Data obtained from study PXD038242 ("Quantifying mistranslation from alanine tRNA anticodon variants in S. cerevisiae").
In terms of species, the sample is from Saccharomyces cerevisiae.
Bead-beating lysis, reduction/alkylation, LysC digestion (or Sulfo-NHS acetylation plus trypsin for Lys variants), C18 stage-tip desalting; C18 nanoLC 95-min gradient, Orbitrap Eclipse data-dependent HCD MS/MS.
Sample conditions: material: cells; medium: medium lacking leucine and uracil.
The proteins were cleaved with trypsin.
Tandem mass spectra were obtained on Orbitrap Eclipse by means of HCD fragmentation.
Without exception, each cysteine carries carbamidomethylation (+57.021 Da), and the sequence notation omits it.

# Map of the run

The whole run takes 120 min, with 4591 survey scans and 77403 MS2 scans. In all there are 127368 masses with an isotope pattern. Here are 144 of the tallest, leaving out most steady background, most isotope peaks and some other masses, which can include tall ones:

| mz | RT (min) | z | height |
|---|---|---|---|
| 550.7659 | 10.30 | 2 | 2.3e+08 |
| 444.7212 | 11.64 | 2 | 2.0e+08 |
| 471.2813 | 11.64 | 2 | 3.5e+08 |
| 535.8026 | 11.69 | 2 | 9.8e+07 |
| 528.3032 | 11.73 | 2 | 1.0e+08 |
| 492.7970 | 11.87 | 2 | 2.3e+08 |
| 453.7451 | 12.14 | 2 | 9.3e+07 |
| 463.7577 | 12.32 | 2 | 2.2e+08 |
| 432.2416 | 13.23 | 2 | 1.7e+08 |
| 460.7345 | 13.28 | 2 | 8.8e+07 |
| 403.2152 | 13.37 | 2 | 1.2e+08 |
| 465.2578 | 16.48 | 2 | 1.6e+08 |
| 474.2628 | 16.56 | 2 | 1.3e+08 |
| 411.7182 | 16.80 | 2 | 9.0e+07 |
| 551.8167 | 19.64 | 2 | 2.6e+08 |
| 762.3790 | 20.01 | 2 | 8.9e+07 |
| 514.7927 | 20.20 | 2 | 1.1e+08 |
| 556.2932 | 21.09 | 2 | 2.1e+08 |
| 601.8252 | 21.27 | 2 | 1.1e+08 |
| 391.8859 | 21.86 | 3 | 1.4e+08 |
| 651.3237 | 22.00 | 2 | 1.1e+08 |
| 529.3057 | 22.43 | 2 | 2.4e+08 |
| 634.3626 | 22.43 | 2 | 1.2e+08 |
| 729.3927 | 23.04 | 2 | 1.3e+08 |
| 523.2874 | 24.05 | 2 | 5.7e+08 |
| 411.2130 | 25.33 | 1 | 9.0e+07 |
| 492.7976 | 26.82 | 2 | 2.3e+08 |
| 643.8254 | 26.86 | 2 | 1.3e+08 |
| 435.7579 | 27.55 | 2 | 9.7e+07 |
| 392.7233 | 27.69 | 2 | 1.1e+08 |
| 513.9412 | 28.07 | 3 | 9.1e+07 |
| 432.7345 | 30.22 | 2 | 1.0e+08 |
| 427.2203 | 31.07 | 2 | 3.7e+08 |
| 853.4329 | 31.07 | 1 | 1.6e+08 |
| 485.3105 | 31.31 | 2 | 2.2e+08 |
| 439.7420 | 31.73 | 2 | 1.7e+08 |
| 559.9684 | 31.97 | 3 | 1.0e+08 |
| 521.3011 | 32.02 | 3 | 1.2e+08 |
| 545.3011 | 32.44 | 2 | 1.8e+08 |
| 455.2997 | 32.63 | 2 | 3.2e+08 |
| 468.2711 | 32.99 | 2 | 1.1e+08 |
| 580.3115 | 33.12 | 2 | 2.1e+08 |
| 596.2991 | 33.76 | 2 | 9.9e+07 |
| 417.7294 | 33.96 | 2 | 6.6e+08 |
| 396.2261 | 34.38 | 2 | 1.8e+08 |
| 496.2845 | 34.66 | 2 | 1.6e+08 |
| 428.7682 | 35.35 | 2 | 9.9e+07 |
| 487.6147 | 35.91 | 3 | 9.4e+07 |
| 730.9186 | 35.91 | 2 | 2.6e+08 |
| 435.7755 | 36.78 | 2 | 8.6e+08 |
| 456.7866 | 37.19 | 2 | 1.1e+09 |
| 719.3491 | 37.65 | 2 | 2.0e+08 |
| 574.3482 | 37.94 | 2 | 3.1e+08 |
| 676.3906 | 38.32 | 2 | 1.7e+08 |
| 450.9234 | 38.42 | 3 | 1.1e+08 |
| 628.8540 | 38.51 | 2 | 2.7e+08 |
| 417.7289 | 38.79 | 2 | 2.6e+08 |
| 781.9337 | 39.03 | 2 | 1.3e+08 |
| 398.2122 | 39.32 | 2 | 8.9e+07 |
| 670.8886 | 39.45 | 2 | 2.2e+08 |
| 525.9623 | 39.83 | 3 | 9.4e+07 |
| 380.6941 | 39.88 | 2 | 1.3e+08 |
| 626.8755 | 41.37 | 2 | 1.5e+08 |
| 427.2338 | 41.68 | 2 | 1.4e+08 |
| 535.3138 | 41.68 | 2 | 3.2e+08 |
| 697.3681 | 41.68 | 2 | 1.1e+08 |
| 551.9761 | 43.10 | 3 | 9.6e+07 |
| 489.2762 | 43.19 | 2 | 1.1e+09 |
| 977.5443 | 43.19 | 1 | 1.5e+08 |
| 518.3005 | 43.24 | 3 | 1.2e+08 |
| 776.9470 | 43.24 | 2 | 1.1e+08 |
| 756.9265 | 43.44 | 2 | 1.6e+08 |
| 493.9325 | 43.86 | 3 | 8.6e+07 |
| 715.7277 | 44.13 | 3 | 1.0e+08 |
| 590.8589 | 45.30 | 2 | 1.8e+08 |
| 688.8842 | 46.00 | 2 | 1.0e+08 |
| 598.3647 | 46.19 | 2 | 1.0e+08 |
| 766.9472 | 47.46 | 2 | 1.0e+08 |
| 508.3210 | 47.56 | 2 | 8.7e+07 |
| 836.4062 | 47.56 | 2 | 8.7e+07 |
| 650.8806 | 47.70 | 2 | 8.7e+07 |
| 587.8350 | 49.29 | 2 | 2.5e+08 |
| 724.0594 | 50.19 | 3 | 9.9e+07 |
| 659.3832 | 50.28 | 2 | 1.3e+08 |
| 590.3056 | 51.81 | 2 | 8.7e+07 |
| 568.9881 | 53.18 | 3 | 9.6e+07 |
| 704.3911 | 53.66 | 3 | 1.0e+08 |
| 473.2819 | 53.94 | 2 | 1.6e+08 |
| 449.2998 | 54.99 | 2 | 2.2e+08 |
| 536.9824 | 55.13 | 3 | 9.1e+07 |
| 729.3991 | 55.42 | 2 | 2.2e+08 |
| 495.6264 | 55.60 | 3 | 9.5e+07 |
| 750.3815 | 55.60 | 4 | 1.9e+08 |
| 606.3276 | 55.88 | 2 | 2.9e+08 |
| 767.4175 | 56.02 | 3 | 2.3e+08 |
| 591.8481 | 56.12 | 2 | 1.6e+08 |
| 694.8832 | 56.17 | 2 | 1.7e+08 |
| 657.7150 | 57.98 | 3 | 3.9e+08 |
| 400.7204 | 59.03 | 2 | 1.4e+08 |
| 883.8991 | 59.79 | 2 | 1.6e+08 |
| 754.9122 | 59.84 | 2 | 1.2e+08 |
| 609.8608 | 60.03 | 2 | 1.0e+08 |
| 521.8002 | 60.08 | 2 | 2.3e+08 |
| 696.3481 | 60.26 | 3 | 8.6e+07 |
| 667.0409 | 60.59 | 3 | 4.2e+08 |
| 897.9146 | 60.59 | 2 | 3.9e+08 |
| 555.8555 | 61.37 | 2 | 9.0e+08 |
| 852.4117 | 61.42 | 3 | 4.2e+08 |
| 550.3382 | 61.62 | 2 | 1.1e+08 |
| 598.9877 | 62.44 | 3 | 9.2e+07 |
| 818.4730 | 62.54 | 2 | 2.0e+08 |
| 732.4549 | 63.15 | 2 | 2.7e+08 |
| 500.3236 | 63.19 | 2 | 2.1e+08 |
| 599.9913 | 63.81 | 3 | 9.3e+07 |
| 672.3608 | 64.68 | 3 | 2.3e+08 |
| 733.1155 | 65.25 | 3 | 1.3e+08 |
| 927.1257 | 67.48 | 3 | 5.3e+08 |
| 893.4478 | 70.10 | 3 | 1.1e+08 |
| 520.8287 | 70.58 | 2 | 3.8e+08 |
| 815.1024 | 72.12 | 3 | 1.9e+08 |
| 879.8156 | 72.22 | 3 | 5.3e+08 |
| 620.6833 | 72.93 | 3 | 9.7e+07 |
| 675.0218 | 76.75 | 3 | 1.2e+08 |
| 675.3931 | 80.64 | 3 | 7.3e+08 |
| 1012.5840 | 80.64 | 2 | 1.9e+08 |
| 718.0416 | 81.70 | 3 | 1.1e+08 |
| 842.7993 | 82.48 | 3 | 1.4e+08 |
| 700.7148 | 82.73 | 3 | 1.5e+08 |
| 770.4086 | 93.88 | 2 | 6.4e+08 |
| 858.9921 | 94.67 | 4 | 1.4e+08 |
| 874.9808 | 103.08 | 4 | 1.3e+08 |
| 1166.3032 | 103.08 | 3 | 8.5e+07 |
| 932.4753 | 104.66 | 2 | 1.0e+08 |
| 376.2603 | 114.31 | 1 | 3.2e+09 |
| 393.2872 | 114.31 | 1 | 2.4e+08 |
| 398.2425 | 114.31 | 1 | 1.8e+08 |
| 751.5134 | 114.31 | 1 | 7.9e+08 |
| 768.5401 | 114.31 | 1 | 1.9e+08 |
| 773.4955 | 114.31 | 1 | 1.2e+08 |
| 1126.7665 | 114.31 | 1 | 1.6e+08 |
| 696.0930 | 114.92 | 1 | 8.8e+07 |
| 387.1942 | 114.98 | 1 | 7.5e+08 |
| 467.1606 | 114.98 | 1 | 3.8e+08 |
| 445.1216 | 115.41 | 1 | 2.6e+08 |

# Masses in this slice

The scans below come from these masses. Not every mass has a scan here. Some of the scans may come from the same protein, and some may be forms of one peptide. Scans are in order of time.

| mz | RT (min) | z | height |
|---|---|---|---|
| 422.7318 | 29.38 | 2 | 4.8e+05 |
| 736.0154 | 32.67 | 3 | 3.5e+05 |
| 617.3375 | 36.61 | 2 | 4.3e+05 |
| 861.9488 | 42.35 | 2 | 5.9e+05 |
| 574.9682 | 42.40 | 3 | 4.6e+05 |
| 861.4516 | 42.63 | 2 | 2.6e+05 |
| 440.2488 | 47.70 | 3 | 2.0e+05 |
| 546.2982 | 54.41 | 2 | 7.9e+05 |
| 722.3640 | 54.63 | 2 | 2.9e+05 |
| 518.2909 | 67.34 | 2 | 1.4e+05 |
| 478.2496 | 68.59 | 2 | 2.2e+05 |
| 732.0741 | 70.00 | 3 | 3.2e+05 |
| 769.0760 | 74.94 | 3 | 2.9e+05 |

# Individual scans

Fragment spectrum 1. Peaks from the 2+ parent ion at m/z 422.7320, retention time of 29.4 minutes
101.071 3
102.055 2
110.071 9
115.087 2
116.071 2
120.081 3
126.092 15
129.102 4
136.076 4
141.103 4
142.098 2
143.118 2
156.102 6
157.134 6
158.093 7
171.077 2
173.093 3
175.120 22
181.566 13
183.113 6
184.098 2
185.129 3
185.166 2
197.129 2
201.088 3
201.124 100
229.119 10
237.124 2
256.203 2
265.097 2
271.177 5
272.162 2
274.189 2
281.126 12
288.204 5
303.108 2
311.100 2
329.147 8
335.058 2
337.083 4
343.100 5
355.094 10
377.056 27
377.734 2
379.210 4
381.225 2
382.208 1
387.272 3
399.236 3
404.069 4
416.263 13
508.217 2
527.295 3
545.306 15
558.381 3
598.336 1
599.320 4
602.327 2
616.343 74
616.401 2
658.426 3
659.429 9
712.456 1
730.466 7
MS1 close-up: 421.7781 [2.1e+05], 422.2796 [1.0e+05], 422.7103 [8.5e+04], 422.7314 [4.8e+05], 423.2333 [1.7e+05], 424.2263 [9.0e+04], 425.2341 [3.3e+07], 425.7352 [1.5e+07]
Assigned peaks: 175.120 is y1+; 288.204 is y2+; 416.263 is y3+; 545.306 is y4+; 616.343 is y5+; 229.119 is b2+; 158.093 is y1-NH3+; 271.177 is y2-NH3+; 399.236 is y3-NH3+; 527.295 is y4-H2O+; 598.336 is y5-H2O+; 599.320 is y5-NH3+; 201.124 is a2+; 272.162 is a3+; 157.134 is int(IA-CO); 173.093 is int(AE-CO); 185.129 is int(IA); 201.088 is int(AE); 329.147 is int(AEQ); 101.071 is Q immonium; 102.055 is E immonium
First choice: DIAEQLR
Chance of being right: 90%
Other possibilities: nothing close

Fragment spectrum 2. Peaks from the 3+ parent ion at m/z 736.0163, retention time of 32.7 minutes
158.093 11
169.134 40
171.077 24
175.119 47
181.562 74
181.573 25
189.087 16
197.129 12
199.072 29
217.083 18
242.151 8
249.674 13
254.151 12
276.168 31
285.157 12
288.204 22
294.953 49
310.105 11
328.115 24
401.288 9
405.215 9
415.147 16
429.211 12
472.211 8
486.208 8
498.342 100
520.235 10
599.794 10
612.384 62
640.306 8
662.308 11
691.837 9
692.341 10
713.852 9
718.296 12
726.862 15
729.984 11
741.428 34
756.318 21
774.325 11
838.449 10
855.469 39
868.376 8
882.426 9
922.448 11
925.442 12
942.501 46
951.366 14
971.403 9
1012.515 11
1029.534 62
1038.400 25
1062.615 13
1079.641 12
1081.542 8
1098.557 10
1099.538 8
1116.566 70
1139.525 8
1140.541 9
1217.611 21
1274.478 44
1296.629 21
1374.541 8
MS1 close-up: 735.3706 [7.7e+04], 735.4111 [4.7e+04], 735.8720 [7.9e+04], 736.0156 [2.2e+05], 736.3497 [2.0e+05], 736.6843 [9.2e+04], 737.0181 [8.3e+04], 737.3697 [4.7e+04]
Assigned peaks: 175.119 is y1+; 288.204 is y2+; 401.288 is y3+; 498.342 is y4+; 249.674 is y4++; 612.384 is y5+; 741.428 is y6+; 855.469 is y7+; 942.501 is y8+; 1029.534 is y9+; 1116.566 is y10+; 1217.611 is y11+; 217.083 is b2+; 774.325 is b7+; 158.093 is y1-NH3+; 838.449 is y7-NH3+; 1012.515 is y9-NH3+; 1098.557 is y10-H2O+; 1099.538 is y10-NH3+; 922.448 is y17-NH3++; 199.072 is b2-H2O+; 328.115 is b3-H2O+; 415.147 is b4-H2O+; 756.318 is b7-H2O+; 971.403 is b9-H2O+; 486.208 is b9-H2O++; 189.087 is a2+; 285.157 is int(NK(ac)); 429.211 is int(SGNK(ac))
First choice: ESESGNK(ac)NTTSSSNENPILR
Chance of being right: 99%
Other possibilities: nothing close

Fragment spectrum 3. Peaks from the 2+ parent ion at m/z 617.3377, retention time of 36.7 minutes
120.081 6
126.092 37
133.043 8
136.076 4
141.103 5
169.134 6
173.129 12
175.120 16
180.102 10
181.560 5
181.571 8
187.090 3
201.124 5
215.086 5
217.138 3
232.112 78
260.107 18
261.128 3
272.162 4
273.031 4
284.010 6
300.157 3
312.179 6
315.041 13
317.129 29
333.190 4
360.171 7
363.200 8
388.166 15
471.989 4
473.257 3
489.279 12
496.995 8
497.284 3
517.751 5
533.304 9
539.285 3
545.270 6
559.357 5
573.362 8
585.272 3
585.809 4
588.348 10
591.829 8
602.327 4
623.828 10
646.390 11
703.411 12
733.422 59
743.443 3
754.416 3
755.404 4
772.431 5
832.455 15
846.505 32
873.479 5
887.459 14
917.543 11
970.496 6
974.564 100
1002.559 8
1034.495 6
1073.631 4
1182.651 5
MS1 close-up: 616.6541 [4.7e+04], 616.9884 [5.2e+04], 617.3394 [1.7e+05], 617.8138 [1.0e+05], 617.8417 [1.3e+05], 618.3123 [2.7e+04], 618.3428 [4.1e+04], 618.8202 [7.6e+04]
Assigned peaks: 175.120 is y1+; 559.357 is y4+; 646.390 is y5+; 733.422 is y6+; 846.505 is y7+; 917.543 is y8+; 974.564 is y9+; 1073.631 is y10+; 260.107 is b2+; 317.129 is b3+; 388.166 is b4+; 133.043 is a1+; 232.112 is a2+; 360.171 is a4+; 173.129 is int(IS-CO); 201.124 is int(IS); 272.162 is int(TK(ac)); 126.092 is K(ac)-NH3 immonium
First choice: CVGAISSTK(ac)LR
Chance of being right: 99%
Other possibilities: nothing close

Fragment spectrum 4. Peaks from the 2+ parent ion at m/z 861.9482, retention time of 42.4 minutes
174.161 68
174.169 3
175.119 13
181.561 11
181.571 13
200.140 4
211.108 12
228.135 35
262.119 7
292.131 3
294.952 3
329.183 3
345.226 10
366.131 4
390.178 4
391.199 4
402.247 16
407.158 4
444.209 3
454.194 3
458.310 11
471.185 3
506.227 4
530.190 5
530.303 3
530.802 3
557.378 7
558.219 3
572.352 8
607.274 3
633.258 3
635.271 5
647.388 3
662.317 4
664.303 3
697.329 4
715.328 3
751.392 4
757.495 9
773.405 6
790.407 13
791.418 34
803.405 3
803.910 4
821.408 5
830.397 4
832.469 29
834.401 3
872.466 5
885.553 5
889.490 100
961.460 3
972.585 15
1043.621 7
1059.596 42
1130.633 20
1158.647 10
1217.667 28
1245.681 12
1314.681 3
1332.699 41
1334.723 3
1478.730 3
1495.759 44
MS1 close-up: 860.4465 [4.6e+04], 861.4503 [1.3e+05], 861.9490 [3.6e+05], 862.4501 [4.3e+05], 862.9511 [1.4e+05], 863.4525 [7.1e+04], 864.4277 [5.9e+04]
Assigned peaks: 175.119 is y1+; 345.226 is y2+; 458.310 is y3+; 557.378 is y4+; 757.495 is y6+; 885.553 is y7+; 972.585 is y8+; 1043.621 is y9+; 1158.647 is y10+; 1245.681 is y11+; 262.119 is b2+; 390.178 is b3+; 329.183 is int(QSL)
First choice: FNQSSDASQSLVIK(ac)R at M+1
Chance of being right: 99%
Other possibilities: nothing close

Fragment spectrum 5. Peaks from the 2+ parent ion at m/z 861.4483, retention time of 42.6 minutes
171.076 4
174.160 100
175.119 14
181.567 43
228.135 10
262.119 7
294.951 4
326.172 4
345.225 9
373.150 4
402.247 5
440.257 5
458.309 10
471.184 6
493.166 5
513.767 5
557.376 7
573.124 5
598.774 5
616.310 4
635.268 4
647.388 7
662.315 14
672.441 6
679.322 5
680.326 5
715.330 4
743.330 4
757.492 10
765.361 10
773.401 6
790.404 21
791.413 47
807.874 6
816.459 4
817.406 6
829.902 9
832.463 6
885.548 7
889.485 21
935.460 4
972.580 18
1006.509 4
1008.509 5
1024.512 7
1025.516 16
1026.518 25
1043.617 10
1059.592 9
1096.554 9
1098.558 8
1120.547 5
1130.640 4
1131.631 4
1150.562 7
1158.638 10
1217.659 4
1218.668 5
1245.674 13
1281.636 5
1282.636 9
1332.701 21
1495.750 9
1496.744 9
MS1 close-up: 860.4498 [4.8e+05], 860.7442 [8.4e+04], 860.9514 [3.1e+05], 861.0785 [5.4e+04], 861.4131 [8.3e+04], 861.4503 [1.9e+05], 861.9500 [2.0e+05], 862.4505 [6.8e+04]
Assigned peaks: 175.119 is y1+; 345.225 is y2+; 458.309 is y3+; 557.376 is y4+; 757.492 is y6+; 885.548 is y7+; 972.580 is y8+; 1043.617 is y9+; 1158.638 is y10+; 1245.674 is y11+; 1332.701 is y12+; 262.119 is b2+; 373.150 is b3-NH3+
First choice: FNQSSDASQSLVIK(ac)R
Chance of being right: 99%
Other possibilities: nothing close

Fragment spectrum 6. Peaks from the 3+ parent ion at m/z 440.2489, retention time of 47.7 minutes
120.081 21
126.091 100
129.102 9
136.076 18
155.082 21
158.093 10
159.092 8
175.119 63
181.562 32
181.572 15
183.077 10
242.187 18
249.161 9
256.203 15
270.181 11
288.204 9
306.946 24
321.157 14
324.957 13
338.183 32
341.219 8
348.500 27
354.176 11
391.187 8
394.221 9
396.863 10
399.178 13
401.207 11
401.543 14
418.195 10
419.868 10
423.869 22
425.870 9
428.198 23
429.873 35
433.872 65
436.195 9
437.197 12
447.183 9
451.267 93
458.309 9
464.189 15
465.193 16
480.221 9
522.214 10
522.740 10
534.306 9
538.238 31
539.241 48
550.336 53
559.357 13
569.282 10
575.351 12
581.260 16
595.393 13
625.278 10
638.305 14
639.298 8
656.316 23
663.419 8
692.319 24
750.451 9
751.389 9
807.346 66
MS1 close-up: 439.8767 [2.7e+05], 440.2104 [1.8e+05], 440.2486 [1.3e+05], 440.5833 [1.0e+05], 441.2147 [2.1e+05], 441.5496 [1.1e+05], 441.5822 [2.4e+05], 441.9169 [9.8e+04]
Assigned peaks: 175.119 is y1+; 338.183 is y2+; 451.267 is y3+; 550.336 is y4+; 663.419 is y5+; 750.451 is y6+; 399.178 is b3+; 569.282 is b4+; 656.316 is b5+; 158.093 is y1-NH3+; 321.157 is y2-NH3+; 638.305 is b5-H2O+; 751.389 is b6-H2O+; 120.081 is F immonium; 126.091 is K(ac)-NH3 immonium; 136.076 is Y immonium
First choice: NFHK(ac)SLVLYR
Chance of being right: 99%
Other possibilities: nothing close

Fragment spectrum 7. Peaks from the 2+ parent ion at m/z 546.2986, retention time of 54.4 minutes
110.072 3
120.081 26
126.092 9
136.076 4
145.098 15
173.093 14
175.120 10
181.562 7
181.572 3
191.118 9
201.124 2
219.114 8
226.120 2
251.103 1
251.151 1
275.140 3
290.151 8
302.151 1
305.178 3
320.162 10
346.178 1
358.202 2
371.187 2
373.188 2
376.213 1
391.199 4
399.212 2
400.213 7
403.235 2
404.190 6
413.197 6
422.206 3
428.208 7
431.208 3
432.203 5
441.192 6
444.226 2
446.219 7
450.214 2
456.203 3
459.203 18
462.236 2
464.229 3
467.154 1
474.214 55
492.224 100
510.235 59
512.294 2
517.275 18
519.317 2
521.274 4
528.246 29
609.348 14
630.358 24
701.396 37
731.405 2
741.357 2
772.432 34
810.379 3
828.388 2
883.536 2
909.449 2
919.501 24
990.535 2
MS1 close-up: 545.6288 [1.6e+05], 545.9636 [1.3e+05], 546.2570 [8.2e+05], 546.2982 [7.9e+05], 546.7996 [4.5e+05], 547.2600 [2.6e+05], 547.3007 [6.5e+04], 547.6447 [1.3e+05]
Assigned peaks: 175.120 is y1+; 404.190 is y3+; 517.275 is y4+; 630.358 is y5+; 701.396 is y6+; 772.432 is y7+; 919.501 is y8+; 990.535 is y9+; 173.093 is b2+; 320.162 is b3+; 391.199 is b4+; 462.236 is b5+; 302.151 is b3-H2O+; 373.188 is b4-H2O+; 444.226 is b5-H2O+; 145.098 is a2+; 290.151 is int(AFA); 403.235 is int(FAAL); 120.081 is F immonium
First choice: TAFAALINDR
Chance of being right: 99%
Other possibilities: nothing close

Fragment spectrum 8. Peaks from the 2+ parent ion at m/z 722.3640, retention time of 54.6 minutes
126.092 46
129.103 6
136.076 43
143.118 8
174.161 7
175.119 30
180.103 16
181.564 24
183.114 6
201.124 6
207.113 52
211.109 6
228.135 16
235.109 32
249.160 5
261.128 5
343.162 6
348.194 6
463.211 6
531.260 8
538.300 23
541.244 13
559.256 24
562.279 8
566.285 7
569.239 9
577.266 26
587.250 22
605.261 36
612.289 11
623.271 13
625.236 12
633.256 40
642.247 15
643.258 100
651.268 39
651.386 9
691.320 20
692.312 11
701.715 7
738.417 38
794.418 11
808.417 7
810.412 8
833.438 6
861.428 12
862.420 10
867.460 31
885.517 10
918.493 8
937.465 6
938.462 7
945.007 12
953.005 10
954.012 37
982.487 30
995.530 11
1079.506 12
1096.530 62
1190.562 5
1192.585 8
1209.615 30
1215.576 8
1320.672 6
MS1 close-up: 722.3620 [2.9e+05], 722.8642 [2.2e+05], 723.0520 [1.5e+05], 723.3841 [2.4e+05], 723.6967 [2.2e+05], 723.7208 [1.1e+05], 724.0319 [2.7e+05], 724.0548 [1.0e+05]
Assigned peaks: 175.119 is y1+; 538.300 is y4+; 651.386 is y5+; 738.417 is y6+; 867.460 is y7+; 982.487 is y8+; 1096.530 is y9+; 1209.615 is y10+; 235.109 is b2+; 348.194 is b3+; 577.266 is b5+; 1079.506 is y9-NH3+; 1192.585 is y10-NH3+; 559.256 is b5-H2O+; 207.113 is a2+; 343.162 is int(LND); 136.076 is Y immonium
First choice: AYLNDESLSYIR
Chance of being right: 99%
Other possibilities: nothing close

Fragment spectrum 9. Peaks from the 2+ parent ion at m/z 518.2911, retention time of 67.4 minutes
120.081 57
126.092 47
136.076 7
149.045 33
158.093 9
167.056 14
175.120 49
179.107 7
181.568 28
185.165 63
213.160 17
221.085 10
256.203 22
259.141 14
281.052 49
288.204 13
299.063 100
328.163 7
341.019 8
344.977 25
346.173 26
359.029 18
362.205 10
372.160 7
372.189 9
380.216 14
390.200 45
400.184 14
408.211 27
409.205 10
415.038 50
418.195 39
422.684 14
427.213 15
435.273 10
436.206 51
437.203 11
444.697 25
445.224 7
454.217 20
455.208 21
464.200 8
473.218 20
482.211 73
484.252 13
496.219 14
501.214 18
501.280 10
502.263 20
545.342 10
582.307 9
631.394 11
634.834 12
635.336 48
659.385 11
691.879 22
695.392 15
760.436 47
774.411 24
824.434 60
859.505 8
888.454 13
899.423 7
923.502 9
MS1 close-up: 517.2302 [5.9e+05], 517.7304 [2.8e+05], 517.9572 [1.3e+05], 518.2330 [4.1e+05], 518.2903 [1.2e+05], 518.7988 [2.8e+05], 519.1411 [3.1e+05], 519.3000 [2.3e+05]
Assigned peaks: nothing assigned
First choice: unknown

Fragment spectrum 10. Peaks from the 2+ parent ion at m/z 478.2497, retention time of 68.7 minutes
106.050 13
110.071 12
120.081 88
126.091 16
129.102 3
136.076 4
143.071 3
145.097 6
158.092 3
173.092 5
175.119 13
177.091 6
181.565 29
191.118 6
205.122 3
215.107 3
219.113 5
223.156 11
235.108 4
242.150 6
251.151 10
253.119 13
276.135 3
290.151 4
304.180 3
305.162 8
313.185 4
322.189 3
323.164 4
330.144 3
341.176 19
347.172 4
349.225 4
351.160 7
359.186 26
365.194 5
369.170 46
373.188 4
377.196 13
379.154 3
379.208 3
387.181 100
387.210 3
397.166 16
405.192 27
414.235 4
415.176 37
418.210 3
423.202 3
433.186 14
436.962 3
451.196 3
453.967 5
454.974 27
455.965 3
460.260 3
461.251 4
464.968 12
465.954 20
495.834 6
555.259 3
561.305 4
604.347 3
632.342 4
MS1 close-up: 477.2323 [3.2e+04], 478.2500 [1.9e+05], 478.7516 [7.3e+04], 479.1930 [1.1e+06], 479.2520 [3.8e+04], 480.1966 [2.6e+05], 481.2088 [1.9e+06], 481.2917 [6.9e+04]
Assigned peaks: 106.050 is y1+; 253.119 is y2+; 173.092 is b2+; 414.235 is b4+; 561.305 is b5+; 632.342 is b6+; 235.108 is y2-H2O+; 145.097 is a2+; 604.347 is a6+; 120.081 is F immonium
First choice: TAIQFAAFS
Chance of being right: 99%
Other possibilities: nothing close

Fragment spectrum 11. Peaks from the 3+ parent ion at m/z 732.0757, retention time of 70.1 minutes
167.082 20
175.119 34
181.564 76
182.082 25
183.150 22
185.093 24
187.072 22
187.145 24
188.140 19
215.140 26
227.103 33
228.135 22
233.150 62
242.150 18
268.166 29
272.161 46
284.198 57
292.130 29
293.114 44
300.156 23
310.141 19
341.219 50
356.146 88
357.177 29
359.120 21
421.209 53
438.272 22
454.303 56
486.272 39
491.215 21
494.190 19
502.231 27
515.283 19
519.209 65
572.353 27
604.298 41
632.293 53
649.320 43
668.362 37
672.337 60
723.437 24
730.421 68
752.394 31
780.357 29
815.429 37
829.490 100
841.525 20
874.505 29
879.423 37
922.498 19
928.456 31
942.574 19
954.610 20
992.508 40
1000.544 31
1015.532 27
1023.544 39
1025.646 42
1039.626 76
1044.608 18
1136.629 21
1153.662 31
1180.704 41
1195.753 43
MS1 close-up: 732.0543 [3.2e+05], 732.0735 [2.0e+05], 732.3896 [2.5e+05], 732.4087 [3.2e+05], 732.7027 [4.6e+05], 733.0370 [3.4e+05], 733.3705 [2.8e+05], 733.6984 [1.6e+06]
Assigned peaks: 175.119 is y1+; 572.353 is y4+; 730.421 is y6+; 829.490 is y7+; 942.574 is y8+; 1039.626 is y9+; 1153.662 is y10+; 242.150 is b2+; 928.456 is b7+; 357.177 is int(INE); 438.272 is int(INPI)
First choice: LQK(ac)CINEINPIVSANLK(ac)R
Chance of being right: 90%
Other possibilities: nothing close

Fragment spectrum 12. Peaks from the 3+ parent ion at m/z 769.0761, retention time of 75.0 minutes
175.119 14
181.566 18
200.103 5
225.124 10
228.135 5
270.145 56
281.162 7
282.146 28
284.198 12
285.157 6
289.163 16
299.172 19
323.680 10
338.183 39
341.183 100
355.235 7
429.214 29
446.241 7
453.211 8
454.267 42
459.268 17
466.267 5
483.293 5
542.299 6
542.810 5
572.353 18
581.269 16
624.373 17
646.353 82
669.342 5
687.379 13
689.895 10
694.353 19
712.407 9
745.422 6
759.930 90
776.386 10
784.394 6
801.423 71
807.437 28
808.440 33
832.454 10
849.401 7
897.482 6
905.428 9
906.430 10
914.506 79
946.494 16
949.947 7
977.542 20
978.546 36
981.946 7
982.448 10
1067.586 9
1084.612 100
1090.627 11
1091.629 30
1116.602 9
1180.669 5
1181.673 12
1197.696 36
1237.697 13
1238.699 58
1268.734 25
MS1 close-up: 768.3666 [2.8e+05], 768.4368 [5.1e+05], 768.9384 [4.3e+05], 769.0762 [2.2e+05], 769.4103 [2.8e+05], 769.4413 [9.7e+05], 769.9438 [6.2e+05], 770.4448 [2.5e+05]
Assigned peaks: 175.119 is y1+; 646.353 is y6+; 323.680 is y6++; 745.422 is y7+; 832.454 is y8+; 946.494 is y9+; 1116.602 is y11+; 849.401 is b8+
First choice: ISDFESGLLGK(ac)GLNSVPSSTVR
Chance of being right: 85%
Other possibilities: nothing close

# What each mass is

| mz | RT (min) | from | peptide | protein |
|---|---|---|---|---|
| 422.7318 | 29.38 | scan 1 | DIAEQLR | HRD3 |
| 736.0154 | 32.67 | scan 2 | ESESGNK(ac)NTTSSSNENPILR | SEC5 |
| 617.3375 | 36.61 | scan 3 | CVGAISSTK(ac)LR | SEC5 |
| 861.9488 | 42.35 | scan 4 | FNQSSDASQSLVIK(ac)R at M+1 | SEC5 |
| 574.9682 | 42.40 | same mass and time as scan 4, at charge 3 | FNQSSDASQSLVIK(ac)R at M+1 | SEC5 |
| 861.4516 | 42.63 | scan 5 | FNQSSDASQSLVIK(ac)R | SEC5 |
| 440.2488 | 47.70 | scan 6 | NFHK(ac)SLVLYR | HRD3 |
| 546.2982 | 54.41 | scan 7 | TAFAALINDR | HRD3 |
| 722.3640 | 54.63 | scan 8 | AYLNDESLSYIR | SEC5 |
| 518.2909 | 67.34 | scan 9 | not assigned | - |
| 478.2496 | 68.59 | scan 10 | TAIQFAAFS | SEC5 |
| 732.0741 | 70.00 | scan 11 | LQK(ac)CINEINPIVSANLK(ac)R | SEC5 |
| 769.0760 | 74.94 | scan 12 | ISDFESGLLGK(ac)GLNSVPSSTVR | HRD3 |

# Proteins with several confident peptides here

- Scans 1, 6, 7 and 12: 4 peptides of ERAD-associated E3 ubiquitin-protein ligase component HRD3 (HRD3, Q05787). These scans cover residues 206-222, 244-265 and 526-535 of its 833 residues.
- Scans 2, 3, 4, 5, 8, 10 and 11: 6 peptides of Exocyst complex component SEC5 (SEC5, P89102). These scans cover residues 69-80, 269-283, 337-356, 639-649 and 945-971 of its 971 residues.